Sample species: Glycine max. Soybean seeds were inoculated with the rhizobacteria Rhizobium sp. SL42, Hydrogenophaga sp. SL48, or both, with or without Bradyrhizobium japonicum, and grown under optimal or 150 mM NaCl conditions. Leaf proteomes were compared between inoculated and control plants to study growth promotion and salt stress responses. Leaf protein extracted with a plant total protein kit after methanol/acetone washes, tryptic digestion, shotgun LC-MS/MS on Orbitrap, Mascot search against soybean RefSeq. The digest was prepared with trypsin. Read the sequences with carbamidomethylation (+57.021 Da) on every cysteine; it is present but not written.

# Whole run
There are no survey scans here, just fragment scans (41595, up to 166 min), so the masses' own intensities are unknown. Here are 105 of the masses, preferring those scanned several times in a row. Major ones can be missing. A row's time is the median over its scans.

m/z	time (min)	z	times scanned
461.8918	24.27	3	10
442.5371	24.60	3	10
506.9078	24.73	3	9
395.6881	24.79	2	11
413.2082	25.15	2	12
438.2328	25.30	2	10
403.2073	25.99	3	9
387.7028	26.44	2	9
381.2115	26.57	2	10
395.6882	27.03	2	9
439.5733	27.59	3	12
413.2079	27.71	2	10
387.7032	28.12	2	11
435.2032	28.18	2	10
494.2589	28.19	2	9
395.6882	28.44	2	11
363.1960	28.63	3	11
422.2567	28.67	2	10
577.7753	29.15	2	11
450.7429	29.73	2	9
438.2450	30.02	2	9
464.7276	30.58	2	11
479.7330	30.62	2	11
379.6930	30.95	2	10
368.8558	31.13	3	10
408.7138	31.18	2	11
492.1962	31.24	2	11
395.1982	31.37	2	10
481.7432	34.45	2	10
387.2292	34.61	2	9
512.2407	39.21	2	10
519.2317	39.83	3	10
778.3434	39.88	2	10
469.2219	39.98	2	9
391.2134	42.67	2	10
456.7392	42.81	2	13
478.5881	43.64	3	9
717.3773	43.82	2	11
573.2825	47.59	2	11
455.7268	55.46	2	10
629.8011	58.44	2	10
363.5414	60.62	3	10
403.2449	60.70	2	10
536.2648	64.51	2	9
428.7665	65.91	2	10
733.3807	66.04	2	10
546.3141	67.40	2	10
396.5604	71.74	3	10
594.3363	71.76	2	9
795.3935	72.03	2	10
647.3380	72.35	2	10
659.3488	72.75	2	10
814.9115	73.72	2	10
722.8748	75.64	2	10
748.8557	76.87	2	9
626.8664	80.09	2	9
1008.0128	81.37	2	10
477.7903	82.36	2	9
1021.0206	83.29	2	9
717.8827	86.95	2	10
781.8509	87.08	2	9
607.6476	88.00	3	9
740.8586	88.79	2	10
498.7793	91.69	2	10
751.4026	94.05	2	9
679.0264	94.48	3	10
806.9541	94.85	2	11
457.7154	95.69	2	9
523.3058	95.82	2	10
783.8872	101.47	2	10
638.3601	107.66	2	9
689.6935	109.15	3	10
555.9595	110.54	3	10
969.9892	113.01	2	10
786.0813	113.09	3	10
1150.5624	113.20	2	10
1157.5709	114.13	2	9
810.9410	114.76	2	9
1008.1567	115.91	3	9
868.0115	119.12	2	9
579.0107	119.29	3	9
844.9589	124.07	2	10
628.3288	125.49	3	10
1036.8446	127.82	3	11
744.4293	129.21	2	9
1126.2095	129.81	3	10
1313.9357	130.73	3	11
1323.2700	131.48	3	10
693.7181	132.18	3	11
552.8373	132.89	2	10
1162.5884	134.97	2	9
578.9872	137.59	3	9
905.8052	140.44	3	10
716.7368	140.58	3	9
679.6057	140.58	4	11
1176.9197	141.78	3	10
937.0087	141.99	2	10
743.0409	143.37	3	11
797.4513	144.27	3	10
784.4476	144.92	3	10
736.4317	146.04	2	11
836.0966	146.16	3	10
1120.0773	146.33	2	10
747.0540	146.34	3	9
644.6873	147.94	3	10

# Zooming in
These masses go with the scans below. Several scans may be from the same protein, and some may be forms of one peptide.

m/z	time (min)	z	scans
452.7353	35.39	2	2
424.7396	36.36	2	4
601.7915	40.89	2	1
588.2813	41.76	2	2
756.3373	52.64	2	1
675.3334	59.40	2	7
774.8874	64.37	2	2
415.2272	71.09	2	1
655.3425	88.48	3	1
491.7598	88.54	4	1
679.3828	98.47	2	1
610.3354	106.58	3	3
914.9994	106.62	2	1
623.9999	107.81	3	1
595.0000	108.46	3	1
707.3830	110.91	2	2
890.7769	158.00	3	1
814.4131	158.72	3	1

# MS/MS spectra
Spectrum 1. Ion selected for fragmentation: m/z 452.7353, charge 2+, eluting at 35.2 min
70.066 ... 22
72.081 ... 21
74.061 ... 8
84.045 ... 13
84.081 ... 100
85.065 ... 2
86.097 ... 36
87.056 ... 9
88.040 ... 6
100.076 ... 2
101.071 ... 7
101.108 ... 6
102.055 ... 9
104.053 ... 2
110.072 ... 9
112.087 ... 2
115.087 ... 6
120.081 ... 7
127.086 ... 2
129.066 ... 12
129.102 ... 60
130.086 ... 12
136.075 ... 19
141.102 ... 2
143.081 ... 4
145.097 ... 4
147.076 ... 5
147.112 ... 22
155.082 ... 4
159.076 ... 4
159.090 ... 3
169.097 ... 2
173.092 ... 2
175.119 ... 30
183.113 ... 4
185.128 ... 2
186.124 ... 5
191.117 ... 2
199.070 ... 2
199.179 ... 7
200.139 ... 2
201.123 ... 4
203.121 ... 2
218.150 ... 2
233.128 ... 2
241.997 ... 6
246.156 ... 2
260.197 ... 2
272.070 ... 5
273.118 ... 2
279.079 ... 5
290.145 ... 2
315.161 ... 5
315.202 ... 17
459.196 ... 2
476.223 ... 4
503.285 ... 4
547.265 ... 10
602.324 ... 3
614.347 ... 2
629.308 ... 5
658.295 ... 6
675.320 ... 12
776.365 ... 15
Labelled peaks:
  175.119 y1
  290.145 y2
  476.223 y3
  547.265 y4
  675.320 y5
  776.365 y6
  273.118 y2-NH3
  459.196 y3-NH3
  658.295 y5-NH3
  101.108 a1
  74.061 immonium T
  84.045 immonium Q-NH3
  84.081 immonium K-NH3
  88.040 immonium D
  101.071 immonium Q
  112.087 immonium R-NH3
  159.090 immonium W
Candidates, best first:
1) KTQAWDR	0.99
From: 50S ribosomal protein 6, chloroplastic (LOC100805806, I1K9J0)

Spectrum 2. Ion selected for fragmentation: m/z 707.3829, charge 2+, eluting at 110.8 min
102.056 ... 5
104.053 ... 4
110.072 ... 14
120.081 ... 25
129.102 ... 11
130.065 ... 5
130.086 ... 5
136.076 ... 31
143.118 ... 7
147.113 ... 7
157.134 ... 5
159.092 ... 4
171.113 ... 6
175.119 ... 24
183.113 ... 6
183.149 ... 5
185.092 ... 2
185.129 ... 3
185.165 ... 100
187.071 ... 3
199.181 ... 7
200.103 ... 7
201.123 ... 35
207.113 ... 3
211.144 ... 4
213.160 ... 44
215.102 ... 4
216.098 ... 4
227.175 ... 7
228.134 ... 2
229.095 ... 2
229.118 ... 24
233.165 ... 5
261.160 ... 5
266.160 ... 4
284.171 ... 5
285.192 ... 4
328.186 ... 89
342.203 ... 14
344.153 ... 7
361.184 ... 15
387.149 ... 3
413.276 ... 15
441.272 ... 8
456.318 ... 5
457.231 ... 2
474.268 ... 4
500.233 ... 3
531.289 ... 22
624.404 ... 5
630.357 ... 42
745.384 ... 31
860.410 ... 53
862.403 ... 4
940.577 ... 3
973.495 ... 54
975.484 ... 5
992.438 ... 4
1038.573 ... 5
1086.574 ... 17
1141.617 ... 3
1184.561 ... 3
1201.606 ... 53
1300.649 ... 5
Labelled peaks:
  175.119 y1
  361.184 y3
  474.268 y4
  531.289 y5
  630.357 y6
  745.384 y7
  860.410 y8
  973.495 y9
  1086.574 y10
  1201.606 y11
  213.160 b2
  328.186 b3
  441.272 b4
  344.153 y3-NH3
  185.165 a2
  413.276 a4
  143.118 internal GI-CO
  171.113 internal GI
  187.071 internal GE
  199.181 internal IL-CO
  201.123 internal DI-CO
  215.102 internal VD
  227.175 internal IL
  228.134 internal GIG
  229.118 internal DI
  342.203 internal DIL
  387.149 internal DDVG
  457.231 internal DILD
  102.056 immonium E
Candidates, best first:
1) LVDILDDVGIGER	0.99
From: C2 domain-containing protein (LOC100817630, I1L340)

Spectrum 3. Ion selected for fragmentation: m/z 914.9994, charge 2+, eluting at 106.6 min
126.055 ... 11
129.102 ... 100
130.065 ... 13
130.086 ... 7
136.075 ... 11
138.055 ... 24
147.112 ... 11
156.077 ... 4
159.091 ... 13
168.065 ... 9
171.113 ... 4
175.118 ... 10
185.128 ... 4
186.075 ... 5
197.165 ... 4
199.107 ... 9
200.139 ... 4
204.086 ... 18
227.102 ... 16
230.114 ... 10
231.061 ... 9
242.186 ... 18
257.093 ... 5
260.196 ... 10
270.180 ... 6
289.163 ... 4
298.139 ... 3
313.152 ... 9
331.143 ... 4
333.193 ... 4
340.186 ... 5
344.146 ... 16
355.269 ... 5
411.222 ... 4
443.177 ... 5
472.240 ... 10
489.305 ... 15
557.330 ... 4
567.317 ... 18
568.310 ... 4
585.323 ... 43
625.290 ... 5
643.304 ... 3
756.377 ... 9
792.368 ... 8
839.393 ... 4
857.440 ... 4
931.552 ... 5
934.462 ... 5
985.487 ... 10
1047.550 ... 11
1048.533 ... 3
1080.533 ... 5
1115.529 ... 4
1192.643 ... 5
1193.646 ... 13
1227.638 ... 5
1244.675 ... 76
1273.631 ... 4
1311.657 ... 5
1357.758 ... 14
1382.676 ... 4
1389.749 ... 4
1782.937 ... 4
Labelled peaks:
  147.112 y1
  260.196 y2
  489.305 y4
  931.552 y8
  1244.675 y11
  1357.758 y12
  231.061 b2
  344.146 b3
  472.240 b4
  585.323 b5
  129.102 y1-H2O
  130.086 y1-NH3
  242.186 y2-H2O
  1227.638 y11-NH3
  567.317 b5-H2O
  557.330 a5
  355.269 internal LKL
  443.177 internal PTDE
Candidates, best first:
1) DDLKLPTDESLLTQIK	0.99
From: Eukaryotic translation initiation factor 5A (LOC100499632, C6ZHS4)

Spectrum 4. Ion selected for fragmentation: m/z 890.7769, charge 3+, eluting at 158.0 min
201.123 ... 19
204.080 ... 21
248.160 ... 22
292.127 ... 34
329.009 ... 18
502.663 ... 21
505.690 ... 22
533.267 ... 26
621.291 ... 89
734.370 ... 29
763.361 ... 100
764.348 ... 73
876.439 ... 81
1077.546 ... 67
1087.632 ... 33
Labelled peaks:
  248.160 y2
  533.267 y5
  763.361 y7
  876.439 y8
  621.291 b5
  734.370 b6
  201.123 internal LS
  292.127 internal YQ
Candidates, best first:
1) TDYQLIDIAEDGFLSLLTENGNTK	0.90
From: Eukaryotic translation initiation factor 5A (LOC100499632, C6ZHS4)

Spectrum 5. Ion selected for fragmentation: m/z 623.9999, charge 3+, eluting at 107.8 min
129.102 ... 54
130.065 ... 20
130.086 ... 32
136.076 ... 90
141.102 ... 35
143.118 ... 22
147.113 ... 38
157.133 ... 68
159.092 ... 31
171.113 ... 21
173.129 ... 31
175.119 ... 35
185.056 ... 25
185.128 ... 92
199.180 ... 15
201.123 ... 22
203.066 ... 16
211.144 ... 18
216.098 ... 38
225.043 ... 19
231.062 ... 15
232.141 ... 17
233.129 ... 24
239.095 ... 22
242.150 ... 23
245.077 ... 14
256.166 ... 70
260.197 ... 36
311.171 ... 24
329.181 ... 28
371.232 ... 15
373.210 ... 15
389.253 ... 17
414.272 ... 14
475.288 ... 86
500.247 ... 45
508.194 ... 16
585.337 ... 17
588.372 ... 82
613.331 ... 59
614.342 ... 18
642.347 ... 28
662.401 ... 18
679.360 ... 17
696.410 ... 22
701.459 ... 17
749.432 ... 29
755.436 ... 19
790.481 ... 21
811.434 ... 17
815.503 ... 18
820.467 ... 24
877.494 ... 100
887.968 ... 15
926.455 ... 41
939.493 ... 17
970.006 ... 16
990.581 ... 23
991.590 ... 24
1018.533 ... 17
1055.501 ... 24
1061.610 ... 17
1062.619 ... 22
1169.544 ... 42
Labelled peaks:
  147.113 y1
  260.197 y2
  475.288 y4
  588.372 y5
  701.459 y6
  815.503 y7
  820.467 y14++
  231.062 b2
  500.247 b4
  613.331 b5
  811.434 b7
  926.455 b8
  1055.501 b9
  1169.544 b10
  129.102 y1-H2O
  130.086 y1-NH3
  371.232 y3-NH3
  203.066 a2
  585.337 a5
  311.171 internal LSQ-H2O
  329.181 internal LSQ
Candidates, best first:
1) DDLRLPTDENLLSQIK	0.99
From: a variant or close relative of Eukaryotic translation initiation factor 5A (LOC100499632, C6ZHS4)

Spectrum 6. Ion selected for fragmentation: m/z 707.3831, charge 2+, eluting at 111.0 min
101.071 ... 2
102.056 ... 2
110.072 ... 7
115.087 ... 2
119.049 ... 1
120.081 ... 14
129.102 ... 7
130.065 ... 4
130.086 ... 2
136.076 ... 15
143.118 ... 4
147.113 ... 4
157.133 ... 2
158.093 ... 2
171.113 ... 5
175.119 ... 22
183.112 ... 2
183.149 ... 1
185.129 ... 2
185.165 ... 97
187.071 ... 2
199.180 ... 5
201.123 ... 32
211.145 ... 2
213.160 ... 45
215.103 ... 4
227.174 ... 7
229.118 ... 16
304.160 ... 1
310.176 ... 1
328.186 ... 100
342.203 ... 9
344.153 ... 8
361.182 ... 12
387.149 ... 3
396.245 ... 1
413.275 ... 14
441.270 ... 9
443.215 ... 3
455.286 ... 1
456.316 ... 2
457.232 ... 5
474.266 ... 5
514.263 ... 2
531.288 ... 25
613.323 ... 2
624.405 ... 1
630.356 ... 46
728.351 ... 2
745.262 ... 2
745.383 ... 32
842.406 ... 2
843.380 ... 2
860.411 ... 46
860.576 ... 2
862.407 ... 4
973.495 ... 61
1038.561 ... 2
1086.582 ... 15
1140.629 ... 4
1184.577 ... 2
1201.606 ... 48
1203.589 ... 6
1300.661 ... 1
Same precursor as scan 2 and at about the same time. The peaks in common include scan 2's y4, y5, y6, y7, y8, y9, y10 and y11.
Labelled peaks:
  175.119 y1
  304.160 y2
  361.182 y3
  474.266 y4
  531.288 y5
  630.356 y6
  745.383 y7
  860.411 y8
  973.495 y9
  1086.582 y10
  1201.606 y11
  213.160 b2
  328.186 b3
  441.270 b4
  158.093 y1-NH3
  344.153 y3-NH3
  514.263 y5-NH3
  728.351 y7-NH3
  842.406 y8-H2O
  843.380 y8-NH3
  1184.577 y11-NH3
  310.176 b3-H2O
  185.165 a2
  413.275 a4
  143.118 internal GI-CO
  171.113 internal GI
  187.071 internal GE
  199.180 internal IL-CO
  201.123 internal DI-CO
  215.103 internal VD
  227.174 internal IL
  229.118 internal DI
  342.203 internal DIL
  387.149 internal DDVG
  443.215 internal LDDV
  457.232 internal DILD
  102.056 immonium E
Candidates, best first:
1) LVDILDDVGIGER	0.99
From: C2 domain-containing protein (LOC100817630, I1L340)

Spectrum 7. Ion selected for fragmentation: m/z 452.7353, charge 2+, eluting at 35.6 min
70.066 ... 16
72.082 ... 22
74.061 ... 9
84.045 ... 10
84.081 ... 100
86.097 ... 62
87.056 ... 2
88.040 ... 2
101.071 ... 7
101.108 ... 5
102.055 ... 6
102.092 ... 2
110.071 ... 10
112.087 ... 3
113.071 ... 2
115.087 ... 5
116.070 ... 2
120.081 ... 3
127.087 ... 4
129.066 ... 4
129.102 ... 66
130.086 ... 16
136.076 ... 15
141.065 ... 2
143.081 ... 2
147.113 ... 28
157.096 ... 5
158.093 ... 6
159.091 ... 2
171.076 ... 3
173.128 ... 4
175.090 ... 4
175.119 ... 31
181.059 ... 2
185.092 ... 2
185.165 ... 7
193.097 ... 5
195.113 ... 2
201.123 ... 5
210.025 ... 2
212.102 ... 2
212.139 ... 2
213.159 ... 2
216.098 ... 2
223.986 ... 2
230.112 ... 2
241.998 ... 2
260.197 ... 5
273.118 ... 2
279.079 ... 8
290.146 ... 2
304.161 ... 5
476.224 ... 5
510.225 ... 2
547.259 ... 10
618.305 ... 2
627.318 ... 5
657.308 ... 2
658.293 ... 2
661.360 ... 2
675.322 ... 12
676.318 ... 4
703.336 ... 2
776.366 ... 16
Same precursor as scan 1 and at about the same time. Recurring here: that scan's y1, y2, y3, y4, y5 and y6.
Labelled peaks:
  175.119 y1
  290.146 y2
  476.224 y3
  547.259 y4
  675.322 y5
  776.366 y6
  158.093 y1-NH3
  273.118 y2-NH3
  657.308 y5-H2O
  658.293 y5-NH3
  212.139 b2-H2O
  101.108 a1
  74.061 immonium T
  84.045 immonium Q-NH3
  84.081 immonium K-NH3
  88.040 immonium D
  101.071 immonium Q
  112.087 immonium R-NH3
  159.091 immonium W
Candidates, best first:
1) KTQAWDR	0.99
From: 50S ribosomal protein 6, chloroplastic (LOC100805806, I1K9J0)

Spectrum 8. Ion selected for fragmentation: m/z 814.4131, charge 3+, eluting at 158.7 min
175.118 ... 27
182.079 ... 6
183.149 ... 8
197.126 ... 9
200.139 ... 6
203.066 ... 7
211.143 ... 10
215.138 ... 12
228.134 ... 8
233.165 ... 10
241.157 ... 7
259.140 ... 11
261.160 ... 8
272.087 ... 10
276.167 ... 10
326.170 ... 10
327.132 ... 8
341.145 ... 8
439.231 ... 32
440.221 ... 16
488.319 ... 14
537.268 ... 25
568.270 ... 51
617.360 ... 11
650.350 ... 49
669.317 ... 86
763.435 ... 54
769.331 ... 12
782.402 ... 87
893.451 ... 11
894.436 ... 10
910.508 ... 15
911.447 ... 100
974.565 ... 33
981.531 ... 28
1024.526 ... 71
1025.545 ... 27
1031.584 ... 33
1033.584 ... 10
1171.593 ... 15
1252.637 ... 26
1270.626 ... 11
Labelled peaks:
  175.118 y1
  276.167 y2
  439.231 y3
  568.270 y4
  669.317 y5
  782.402 y6
  911.447 y7
  1024.526 y8
  1171.593 y9
  211.143 b2
  326.170 b3
  440.221 b4
  537.268 b5
  650.350 b6
  763.435 b7
  910.508 b8
  981.531 b9
  1270.626 b12
  259.140 y2-NH3
  1252.637 b12-H2O
  183.149 a2
  197.126 internal LT-H2O
  203.066 internal SD
  215.138 internal LT
  233.165 internal IF-CO
  261.160 internal IF
  327.132 internal PDN
Candidates, best first:
1) LPDNPIIFASDSFLELTEYTR	0.99
From: non-specific serine/threonine protein kinase (LOC100820096, A0A368UHU4)

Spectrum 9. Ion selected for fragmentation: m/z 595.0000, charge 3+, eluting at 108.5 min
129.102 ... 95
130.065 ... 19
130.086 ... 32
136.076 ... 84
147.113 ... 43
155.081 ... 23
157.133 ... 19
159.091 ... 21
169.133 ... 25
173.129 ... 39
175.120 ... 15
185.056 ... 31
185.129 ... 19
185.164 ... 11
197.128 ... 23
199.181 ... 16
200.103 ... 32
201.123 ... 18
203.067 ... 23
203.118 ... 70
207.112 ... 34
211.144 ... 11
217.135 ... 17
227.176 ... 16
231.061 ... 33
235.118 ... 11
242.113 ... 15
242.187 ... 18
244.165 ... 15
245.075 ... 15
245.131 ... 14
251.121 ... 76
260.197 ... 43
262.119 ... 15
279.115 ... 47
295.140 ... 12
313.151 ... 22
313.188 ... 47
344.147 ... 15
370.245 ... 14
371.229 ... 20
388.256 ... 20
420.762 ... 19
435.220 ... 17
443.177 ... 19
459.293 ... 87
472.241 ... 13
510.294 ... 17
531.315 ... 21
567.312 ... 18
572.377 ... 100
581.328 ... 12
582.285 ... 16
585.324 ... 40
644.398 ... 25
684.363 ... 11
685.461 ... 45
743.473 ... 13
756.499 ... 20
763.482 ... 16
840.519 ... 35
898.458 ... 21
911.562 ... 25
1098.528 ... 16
Labelled peaks:
  147.113 y1
  260.197 y2
  388.256 y3
  459.293 y4
  572.377 y5
  685.461 y6
  756.499 y7
  231.061 b2
  344.147 b3
  472.241 b4
  585.324 b5
  898.458 b8
  1098.528 b10
  129.102 y1-H2O
  130.086 y1-NH3
  242.187 y2-H2O
  370.245 y3-H2O
  371.229 y3-NH3
  567.312 b5-H2O
  203.067 a2
  313.188 internal LAQ
  443.177 internal PTDE
Candidates, best first:
1) DDLKLPTDEALLAQIK	0.99
From: a variant or close relative of Eukaryotic translation initiation factor 5A (LOC100499632, C6ZHS4)
Probably co-isolated: FMAPVLAEIAK, 2+, precursor 595.34. Ions: b2 279.115, y5 531.315, y6 644.398, y8 840.519, y9 911.562

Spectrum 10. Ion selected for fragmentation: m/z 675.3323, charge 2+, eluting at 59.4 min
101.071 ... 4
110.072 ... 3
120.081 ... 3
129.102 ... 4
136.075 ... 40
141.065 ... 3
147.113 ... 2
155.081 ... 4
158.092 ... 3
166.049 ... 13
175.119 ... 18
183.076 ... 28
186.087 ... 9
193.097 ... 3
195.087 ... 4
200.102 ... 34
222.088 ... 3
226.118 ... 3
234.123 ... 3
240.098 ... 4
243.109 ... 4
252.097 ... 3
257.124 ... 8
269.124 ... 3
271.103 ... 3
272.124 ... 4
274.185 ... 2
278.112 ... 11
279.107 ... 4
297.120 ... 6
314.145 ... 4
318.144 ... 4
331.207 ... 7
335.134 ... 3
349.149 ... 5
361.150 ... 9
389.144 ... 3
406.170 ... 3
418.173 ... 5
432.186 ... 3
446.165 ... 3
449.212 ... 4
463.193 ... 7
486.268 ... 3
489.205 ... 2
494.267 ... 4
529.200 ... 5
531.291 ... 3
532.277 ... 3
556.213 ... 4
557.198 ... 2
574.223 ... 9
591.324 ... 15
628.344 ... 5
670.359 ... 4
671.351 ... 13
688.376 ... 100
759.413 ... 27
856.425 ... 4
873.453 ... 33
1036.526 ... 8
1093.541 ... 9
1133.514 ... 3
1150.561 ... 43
Labelled peaks:
  175.119 y1
  274.185 y2
  331.207 y3
  494.267 y4
  591.324 y5
  688.376 y6
  759.413 y7
  873.453 y8
  1036.526 y9
  1093.541 y10
  1150.561 y11
  200.102 b2
  257.124 b3
  314.145 b4
  158.092 y1-NH3
  671.351 y6-NH3
  856.425 y8-NH3
  183.076 b2-NH3
  240.098 b3-NH3
  297.120 b4-NH3
  574.223 b6-NH3
  186.087 internal QG
  243.109 internal QGG
  278.112 internal YN
  318.144 internal PYG
  335.134 internal GYN
  349.149 internal YNA
  406.170 internal QGGY
  101.071 immonium Q
  136.075 immonium Y
Candidates, best first:
1) AQGGYNAPPYGVR	0.99
From: C2 domain-containing protein (LOC100817630, I1L340)

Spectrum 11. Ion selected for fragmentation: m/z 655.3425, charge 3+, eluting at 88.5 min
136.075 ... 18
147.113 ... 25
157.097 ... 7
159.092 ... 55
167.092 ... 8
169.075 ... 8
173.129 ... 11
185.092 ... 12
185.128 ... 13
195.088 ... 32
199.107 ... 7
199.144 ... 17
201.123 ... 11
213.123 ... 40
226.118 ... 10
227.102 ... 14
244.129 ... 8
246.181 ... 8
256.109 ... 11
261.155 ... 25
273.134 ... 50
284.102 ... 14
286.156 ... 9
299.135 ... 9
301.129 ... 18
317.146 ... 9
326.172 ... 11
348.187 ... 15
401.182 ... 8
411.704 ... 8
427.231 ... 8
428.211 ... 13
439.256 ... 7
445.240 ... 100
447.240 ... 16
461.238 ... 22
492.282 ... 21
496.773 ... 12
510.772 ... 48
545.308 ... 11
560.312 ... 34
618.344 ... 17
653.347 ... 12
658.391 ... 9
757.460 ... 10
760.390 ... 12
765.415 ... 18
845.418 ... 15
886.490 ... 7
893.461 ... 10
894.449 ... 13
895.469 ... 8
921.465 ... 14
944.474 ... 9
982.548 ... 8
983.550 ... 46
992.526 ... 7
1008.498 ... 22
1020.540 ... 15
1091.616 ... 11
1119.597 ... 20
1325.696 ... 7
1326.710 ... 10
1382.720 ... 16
Labelled peaks:
  147.113 y1
  261.155 y2
  348.187 y3
  445.240 y4
  845.418 y7
  944.474 y8
  195.088 b2
  411.704 b7++
  921.465 b8
  461.238 b8++
  1020.540 b9
  510.772 b9++
  1119.597 b10
  560.312 b10++
  653.347 b11++
  760.390 b13++
  244.129 y2-NH3
  427.231 y4-H2O
  428.211 y4-NH3
  273.134 b5-NH3++
  167.092 a2
  1091.616 a10
  157.097 internal PS-CO
  185.092 internal PS
  199.144 internal VV
  286.156 internal VW
  299.135 internal PSN
  401.182 internal WVD
  136.075 immonium Y
  159.092 immonium W
Candidates, best first:
1) HGPNRPYVVVWVDPSNK	0.98
From: C2 domain-containing protein (LOC100817630, I1L340)

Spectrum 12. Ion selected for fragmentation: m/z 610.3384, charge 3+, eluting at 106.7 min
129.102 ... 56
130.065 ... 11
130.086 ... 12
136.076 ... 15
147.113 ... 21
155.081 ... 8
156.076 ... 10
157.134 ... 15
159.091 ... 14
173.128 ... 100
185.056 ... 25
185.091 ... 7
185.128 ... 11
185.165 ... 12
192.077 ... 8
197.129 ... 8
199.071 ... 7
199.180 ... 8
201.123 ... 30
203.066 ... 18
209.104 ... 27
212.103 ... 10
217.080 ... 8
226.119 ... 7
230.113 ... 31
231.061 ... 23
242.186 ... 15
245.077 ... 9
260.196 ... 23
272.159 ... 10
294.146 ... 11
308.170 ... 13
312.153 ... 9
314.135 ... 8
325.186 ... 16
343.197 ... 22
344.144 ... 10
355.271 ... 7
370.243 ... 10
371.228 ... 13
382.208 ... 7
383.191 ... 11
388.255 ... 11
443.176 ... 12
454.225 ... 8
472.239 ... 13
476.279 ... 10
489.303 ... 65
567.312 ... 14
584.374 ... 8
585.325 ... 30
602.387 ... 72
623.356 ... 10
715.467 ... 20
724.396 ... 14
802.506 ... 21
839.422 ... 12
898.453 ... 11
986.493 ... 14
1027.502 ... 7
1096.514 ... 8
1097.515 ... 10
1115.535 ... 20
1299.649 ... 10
Same neutral mass as scan 3, at another charge and at about the same time. Recurring here: scan 3's b2, b3, b4, b5, y1, y2 and y4.
Labelled peaks:
  147.113 y1
  260.196 y2
  388.255 y3
  489.303 y4
  602.387 y5
  715.467 y6
  802.506 y7
  231.061 b2
  344.144 b3
  472.239 b4
  585.325 b5
  898.453 b8
  1027.502 b9
  129.102 y1-H2O
  130.086 y1-NH3
  242.186 y2-H2O
  370.243 y3-H2O
  371.228 y3-NH3
  584.374 y5-H2O
  454.225 b4-H2O
  567.312 b5-H2O
  1096.514 b10-H2O
  203.066 a2
  314.135 internal PTD
  325.186 internal LTQ-H2O
  343.197 internal LTQ
  355.271 internal LKL
  443.176 internal PTDE
  1097.515 b10-H2O iso1
Candidates, best first:
1) DDLKLPTDESLLTQIK	0.90
From: Eukaryotic translation initiation factor 5A (LOC100499632, C6ZHS4)
Probably co-isolated: SLQTVAIEFDTFSNKK, 3+, precursor 609.99. Ions: b2 201.123, y4 476.279, y6 724.396, y7 839.422, y8 986.493, y9 1115.535, y11 1299.649

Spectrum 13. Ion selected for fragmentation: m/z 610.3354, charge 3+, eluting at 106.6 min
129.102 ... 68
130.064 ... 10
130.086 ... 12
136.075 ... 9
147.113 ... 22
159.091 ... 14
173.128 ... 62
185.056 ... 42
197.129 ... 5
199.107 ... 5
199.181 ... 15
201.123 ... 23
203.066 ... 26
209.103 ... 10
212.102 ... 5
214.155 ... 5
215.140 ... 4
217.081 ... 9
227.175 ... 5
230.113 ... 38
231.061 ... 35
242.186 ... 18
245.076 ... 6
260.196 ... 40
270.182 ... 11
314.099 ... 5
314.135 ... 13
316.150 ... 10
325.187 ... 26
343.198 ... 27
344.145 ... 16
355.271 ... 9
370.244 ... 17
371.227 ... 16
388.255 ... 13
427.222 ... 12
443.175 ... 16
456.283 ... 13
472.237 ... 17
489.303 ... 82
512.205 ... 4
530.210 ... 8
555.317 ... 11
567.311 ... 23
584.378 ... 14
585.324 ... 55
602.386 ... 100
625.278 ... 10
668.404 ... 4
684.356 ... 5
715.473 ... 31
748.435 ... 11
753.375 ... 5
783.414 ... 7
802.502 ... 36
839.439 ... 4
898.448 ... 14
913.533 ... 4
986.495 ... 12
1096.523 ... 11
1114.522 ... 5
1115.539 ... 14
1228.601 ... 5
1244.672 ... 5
The same neutral mass as scan 3, in a different charge state and at about the same time. The peaks in common include that scan's b2, b3, b4, b5, y1, y2, y4 and y11.
Labelled peaks:
  147.113 y1
  260.196 y2
  388.255 y3
  489.303 y4
  602.386 y5
  715.473 y6
  802.502 y7
  1244.672 y11
  231.061 b2
  344.145 b3
  472.237 b4
  585.324 b5
  898.448 b8
  1114.522 b10
  129.102 y1-H2O
  130.086 y1-NH3
  242.186 y2-H2O
  370.244 y3-H2O
  371.227 y3-NH3
  584.378 y5-H2O
  913.533 y8-H2O
  567.311 b5-H2O
  1096.523 b10-H2O
  203.066 a2
  316.150 a3
  173.128 internal SL-CO
  197.129 internal LT-H2O
  199.107 internal PT
  199.181 internal LL-CO
  201.123 internal SL
  212.102 internal TQ-H2O
  215.140 internal LT
  217.081 internal TD
  227.175 internal LL
  230.113 internal TQ
  245.076 internal DE
  314.135 internal PTD
  325.187 internal LTQ-H2O
  343.198 internal LTQ
  355.271 internal LKL
  443.175 internal PTDE
  456.283 internal LLTQ
  530.210 internal PTDES
Candidates, best first:
1) DDLKLPTDESLLTQIK	0.99
From: Eukaryotic translation initiation factor 5A (LOC100499632, C6ZHS4)

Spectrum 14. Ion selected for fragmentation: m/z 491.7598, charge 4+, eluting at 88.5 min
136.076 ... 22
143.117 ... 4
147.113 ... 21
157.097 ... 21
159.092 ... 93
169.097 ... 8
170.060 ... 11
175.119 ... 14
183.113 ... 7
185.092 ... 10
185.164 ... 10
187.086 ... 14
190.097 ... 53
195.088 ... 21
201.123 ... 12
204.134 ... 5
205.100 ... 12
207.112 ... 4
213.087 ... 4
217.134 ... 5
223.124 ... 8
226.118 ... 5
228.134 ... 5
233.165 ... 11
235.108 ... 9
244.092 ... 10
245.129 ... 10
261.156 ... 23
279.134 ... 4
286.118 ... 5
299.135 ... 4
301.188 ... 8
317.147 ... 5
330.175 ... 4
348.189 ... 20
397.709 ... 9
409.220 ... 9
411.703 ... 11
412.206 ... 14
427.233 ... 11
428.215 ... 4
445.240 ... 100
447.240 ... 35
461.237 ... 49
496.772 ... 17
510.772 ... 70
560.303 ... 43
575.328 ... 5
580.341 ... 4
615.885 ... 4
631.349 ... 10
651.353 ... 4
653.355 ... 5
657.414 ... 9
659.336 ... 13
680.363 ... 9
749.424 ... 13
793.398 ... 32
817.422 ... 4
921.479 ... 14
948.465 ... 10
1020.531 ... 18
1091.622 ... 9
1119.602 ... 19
The same neutral mass as scan 11, in a different charge state and at about the same time. The peaks in common include that scan's b9++, b10, b10++, b11++, y1, y2, y3 and y4.
Labelled peaks:
  147.113 y1
  261.156 y2
  348.189 y3
  445.240 y4
  223.124 y4++
  195.088 b2
  659.336 b6
  330.175 b6++
  411.703 b7++
  921.479 b8
  461.237 b8++
  1020.531 b9
  510.772 b9++
  1119.602 b10
  560.303 b10++
  653.355 b11++
  427.233 y4-H2O
  428.215 y4-NH3
  157.097 internal PS-CO
  185.092 internal PS
  213.087 internal DP
  299.135 internal PSN
  136.076 immonium Y
  159.092 immonium W
Candidates, best first:
1) HGPNRPYVVVWVDPSNK	0.99
From: C2 domain-containing protein (LOC100817630, I1L340)

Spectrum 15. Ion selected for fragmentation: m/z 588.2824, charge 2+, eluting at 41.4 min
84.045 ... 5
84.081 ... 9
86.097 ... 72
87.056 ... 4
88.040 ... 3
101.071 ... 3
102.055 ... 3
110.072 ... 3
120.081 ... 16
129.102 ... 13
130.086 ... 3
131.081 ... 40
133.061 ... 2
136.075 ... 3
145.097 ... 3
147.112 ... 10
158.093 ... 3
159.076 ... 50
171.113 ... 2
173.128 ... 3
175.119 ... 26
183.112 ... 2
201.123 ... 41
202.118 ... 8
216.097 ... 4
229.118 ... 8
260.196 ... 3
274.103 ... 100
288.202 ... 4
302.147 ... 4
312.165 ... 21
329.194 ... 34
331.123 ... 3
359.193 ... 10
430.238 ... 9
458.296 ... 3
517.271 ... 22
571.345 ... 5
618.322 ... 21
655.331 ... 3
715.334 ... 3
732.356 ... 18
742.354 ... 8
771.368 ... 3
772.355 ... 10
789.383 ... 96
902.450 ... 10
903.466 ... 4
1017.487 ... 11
Labelled peaks:
  175.119 y1
  329.194 y3
  430.238 y4
  517.271 y5
  618.322 y6
  732.356 y7
  789.383 y8
  1017.487 y10
  159.076 b2
  274.103 b3
  158.093 y1-NH3
  312.165 y3-NH3
  715.334 y7-NH3
  771.368 y8-H2O
  772.355 y8-NH3
  131.081 a2
  171.113 internal IG
  201.123 internal DI-CO
  216.097 internal NT
  229.118 internal DI
  86.097 immonium L/I
  87.056 immonium N
  88.040 immonium D
Candidates, best first:
1) SADIGNTSTPGR	0.90
From: non-specific serine/threonine protein kinase (LOC100820096, A0A368UHU4)

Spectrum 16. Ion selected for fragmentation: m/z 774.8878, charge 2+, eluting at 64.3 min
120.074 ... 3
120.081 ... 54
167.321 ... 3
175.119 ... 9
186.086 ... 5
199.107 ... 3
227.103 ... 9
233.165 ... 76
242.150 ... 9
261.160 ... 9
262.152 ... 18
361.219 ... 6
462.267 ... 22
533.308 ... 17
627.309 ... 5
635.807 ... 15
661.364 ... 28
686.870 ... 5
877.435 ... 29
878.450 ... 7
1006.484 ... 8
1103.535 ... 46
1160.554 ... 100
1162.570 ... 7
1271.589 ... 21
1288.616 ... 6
Labelled peaks:
  175.119 y1
  262.152 y2
  361.219 y3
  462.267 y4
  533.308 y5
  661.364 y6
  877.435 y8
  1006.484 y9
  1103.535 y10
  1160.554 y11
  1288.616 y12
  261.160 b2
  1271.589 y12-NH3
  635.807 y12-H2O++
  233.165 a2
  186.086 internal QG
  199.107 internal PE-CO
  227.103 internal PE
  242.150 internal LQ
  120.081 immonium F
Candidates, best first:
1) FLQGPETDQATVSR	0.99
From: non-specific serine/threonine protein kinase (LOC100820096, A0A368UHU4)

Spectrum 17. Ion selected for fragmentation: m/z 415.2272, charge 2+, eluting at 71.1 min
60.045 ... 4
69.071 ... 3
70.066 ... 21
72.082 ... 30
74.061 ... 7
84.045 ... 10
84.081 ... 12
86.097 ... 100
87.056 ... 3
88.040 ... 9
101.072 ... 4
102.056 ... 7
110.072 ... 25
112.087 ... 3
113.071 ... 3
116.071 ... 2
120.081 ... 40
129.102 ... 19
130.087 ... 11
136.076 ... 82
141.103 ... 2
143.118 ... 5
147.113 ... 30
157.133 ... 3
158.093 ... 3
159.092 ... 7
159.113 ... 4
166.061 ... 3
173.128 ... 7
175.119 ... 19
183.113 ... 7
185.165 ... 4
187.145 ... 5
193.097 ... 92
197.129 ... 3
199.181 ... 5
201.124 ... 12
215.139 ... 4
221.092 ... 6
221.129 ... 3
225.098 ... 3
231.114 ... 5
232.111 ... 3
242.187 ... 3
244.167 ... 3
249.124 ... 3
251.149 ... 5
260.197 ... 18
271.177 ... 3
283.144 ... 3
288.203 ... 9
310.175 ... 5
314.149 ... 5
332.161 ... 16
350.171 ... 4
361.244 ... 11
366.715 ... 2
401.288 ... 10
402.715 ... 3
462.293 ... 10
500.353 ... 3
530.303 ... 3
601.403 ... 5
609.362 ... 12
Labelled peaks:
  147.113 y1
  260.197 y2
  361.244 y3
  462.293 y4
  609.362 y5
  221.092 b2
  129.102 y1-H2O
  130.087 y1-NH3
  242.187 y2-H2O
  193.097 a2
  187.145 internal TL-CO
  197.129 internal TL-H2O
  215.139 internal TL
  221.129 internal FT-CO
  231.114 internal FT-H2O
  249.124 internal FT
  332.161 internal FTT-H2O
  350.171 internal FTT
  74.061 immonium T
  84.081 immonium K-NH3
  86.097 immonium L/I
  120.081 immonium F
  136.076 immonium Y
Candidates, best first:
1) GYFTTLK	0.98
From: Large ribosomal subunit protein bL32c (rpl32, Q2PMN0)

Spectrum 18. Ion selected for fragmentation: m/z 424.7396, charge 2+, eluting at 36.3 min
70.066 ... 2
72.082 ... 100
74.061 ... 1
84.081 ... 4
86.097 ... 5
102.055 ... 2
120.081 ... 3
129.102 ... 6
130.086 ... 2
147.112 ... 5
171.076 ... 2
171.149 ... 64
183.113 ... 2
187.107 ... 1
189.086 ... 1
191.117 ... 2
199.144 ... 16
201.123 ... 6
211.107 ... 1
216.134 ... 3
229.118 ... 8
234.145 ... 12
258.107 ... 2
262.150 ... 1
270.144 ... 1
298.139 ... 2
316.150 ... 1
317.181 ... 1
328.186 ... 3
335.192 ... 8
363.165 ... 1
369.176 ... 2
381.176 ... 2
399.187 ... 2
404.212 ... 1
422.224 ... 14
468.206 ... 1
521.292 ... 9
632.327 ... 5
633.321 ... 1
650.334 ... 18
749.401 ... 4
Labelled peaks:
  147.112 y1
  234.145 y2
  335.192 y3
  422.224 y4
  521.292 y5
  650.334 y6
  749.401 y7
  199.144 b2
  328.186 b3
  129.102 y1-H2O
  130.086 y1-NH3
  216.134 y2-H2O
  317.181 y3-H2O
  404.212 y4-H2O
  632.327 y6-H2O
  171.149 a2
  171.076 internal ST-H2O
  187.107 internal VS
  189.086 internal ST
  201.123 internal VE-CO
  211.107 internal VE-H2O
  229.118 internal VE
  298.139 internal EVS-H2O
  316.150 internal EVS
  72.082 immonium V
  74.061 immonium T
  84.081 immonium K-NH3
  102.055 immonium E
Candidates, best first:
1) VVEVSTSK	0.99
From: Eukaryotic translation initiation factor 5A (LOC100499632, C6ZHS4)

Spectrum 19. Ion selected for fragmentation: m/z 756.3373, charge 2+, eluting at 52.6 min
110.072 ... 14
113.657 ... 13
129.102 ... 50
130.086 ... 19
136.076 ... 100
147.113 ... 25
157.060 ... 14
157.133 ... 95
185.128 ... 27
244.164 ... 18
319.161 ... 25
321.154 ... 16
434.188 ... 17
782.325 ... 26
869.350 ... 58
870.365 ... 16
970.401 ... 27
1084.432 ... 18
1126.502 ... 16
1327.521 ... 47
Labelled peaks:
  147.113 y1
  319.161 y3
  434.188 y4
  782.325 y8
  869.350 y9
  970.401 y10
  1327.521 y14
  185.128 b2
  129.102 y1-H2O
  130.086 y1-NH3
  157.133 a2
Candidates, best first:
1) ALGGENTSGGSFDGDK	0.90
From: non-specific serine/threonine protein kinase (LOC100820096, A0A368UHU4)

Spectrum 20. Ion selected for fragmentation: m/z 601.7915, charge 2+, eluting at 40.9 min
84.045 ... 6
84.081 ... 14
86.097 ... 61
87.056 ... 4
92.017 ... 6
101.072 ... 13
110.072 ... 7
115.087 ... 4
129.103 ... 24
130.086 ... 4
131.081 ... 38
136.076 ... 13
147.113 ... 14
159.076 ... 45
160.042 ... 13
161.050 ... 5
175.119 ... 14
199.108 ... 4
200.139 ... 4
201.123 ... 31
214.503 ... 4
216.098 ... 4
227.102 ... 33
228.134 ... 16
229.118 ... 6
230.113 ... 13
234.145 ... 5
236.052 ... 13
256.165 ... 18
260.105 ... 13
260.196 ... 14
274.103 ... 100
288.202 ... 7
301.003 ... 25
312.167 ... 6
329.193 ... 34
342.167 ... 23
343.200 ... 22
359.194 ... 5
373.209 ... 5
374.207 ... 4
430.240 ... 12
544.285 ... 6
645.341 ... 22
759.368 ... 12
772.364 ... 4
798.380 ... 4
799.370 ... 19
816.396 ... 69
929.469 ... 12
Labelled peaks:
  175.119 y1
  329.193 y3
  430.240 y4
  544.285 y5
  645.341 y6
  759.368 y7
  816.396 y8
  929.469 y9
  159.076 b2
  274.103 b3
  312.167 y3-NH3
  798.380 y8-H2O
  799.370 y8-NH3
  131.081 a2
  199.108 internal TP
  201.123 internal DI-CO
  216.098 internal NT
  229.118 internal DI
  86.097 immonium L/I
  87.056 immonium N
Candidates, best first:
1) SADIGNTNTPGR	0.99
From: a variant or close relative of non-specific serine/threonine protein kinase (LOC100820096, A0A368UHU4)

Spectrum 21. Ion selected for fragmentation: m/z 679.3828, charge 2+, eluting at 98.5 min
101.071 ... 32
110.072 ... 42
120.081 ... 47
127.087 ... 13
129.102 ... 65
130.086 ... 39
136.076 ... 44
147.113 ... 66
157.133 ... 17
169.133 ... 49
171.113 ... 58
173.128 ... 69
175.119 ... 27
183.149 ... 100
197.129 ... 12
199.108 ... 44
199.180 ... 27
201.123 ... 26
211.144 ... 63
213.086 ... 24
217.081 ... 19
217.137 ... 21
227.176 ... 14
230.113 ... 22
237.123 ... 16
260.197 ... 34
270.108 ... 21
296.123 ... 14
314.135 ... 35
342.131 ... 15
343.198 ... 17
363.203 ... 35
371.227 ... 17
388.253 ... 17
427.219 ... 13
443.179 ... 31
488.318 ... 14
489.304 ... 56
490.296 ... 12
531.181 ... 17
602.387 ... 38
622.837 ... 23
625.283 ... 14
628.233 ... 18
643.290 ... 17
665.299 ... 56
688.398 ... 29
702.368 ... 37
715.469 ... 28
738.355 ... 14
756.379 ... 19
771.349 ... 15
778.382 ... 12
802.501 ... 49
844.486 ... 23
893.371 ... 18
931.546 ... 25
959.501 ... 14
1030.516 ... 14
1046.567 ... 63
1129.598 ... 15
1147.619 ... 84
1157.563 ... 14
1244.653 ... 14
Compared with scan 3, the neutral mass is about 471.23 Da lighter. The peaks in common include that scan's y1, y2, y4 and y8.
Labelled peaks:
  147.113 y1
  260.197 y2
  388.253 y3
  489.304 y4
  602.387 y5
  715.469 y6
  802.501 y7
  931.546 y8
  1046.567 y9
  1147.619 y10
  622.837 y11++
  211.144 b2
  427.219 b4
  643.290 b6
  756.379 b7
  129.102 y1-H2O
  130.086 y1-NH3
  371.227 y3-NH3
  1129.598 y10-H2O
  625.283 b6-H2O
  183.149 a2
  171.113 internal PT-CO
  173.128 internal SL-CO
  199.108 internal PT
  199.180 internal LL-CO
  201.123 internal SL
  217.081 internal TD
  227.176 internal LL
  230.113 internal TQ
  296.123 internal PTD-H2O
  314.135 internal PTD
  343.198 internal LTQ
  443.179 internal PTDE
  101.071 immonium Q
Candidates, best first:
1) LPTDESLLTQIK	0.99
From: Eukaryotic translation initiation factor 5A (LOC100499632, C6ZHS4)

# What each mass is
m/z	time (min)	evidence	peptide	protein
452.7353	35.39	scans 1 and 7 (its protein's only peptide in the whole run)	KTQAWDR	50S ribosomal protein 6, chloroplastic (I1K9J0) (rests on one peptide)
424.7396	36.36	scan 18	VVEVSTSK	Eukaryotic translation initiation factor 5A (C6ZHS4)
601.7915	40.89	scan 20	SADIGNTNTPGR	a variant or close relative of non-specific serine/threonine protein kinase (A0A368UHU4)
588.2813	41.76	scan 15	SADIGNTSTPGR	non-specific serine/threonine protein kinase (A0A368UHU4)
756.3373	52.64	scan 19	ALGGENTSGGSFDGDK	non-specific serine/threonine protein kinase (A0A368UHU4)
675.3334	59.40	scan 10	AQGGYNAPPYGVR	C2 domain-containing protein (I1L340)
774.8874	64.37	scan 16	FLQGPETDQATVSR	non-specific serine/threonine protein kinase (A0A368UHU4)
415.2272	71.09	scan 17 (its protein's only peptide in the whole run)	GYFTTLK	rpl32 (rests on one peptide)
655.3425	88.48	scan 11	HGPNRPYVVVWVDPSNK	C2 domain-containing protein (I1L340)
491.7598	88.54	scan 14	HGPNRPYVVVWVDPSNK	C2 domain-containing protein (I1L340)
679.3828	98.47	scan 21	LPTDESLLTQIK	Eukaryotic translation initiation factor 5A (C6ZHS4)
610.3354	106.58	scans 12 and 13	DDLKLPTDESLLTQIK	Eukaryotic translation initiation factor 5A (C6ZHS4)
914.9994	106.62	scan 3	DDLKLPTDESLLTQIK	Eukaryotic translation initiation factor 5A (C6ZHS4)
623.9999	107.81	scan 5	DDLRLPTDENLLSQIK	a variant or close relative of Eukaryotic translation initiation factor 5A (C6ZHS4)
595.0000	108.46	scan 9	DDLKLPTDEALLAQIK	a variant or close relative of Eukaryotic translation initiation factor 5A (C6ZHS4)
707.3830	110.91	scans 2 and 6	LVDILDDVGIGER	C2 domain-containing protein (I1L340)
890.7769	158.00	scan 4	TDYQLIDIAEDGFLSLLTENGNTK	Eukaryotic translation initiation factor 5A (C6ZHS4)
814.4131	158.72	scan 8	LPDNPIIFASDSFLELTEYTR	non-specific serine/threonine protein kinase (A0A368UHU4)

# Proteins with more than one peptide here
- Scans 2, 6, 10, 11 and 14: 3 peptides of C2 domain-containing protein (LOC100817630, I1L340). These scans cover residues 24-40, 97-109 and 140-152 of its 281 residues.
- Scans 3, 4, 5, 9, 12, 13, 18 and 21: 6 peptides of Eukaryotic translation initiation factor 5A (LOC100499632, C6ZHS4) or of its close relatives.
- Scans 8, 15, 16, 19 and 20: 5 peptides of non-specific serine/threonine protein kinase (LOC100820096, A0A368UHU4) or of its close relatives.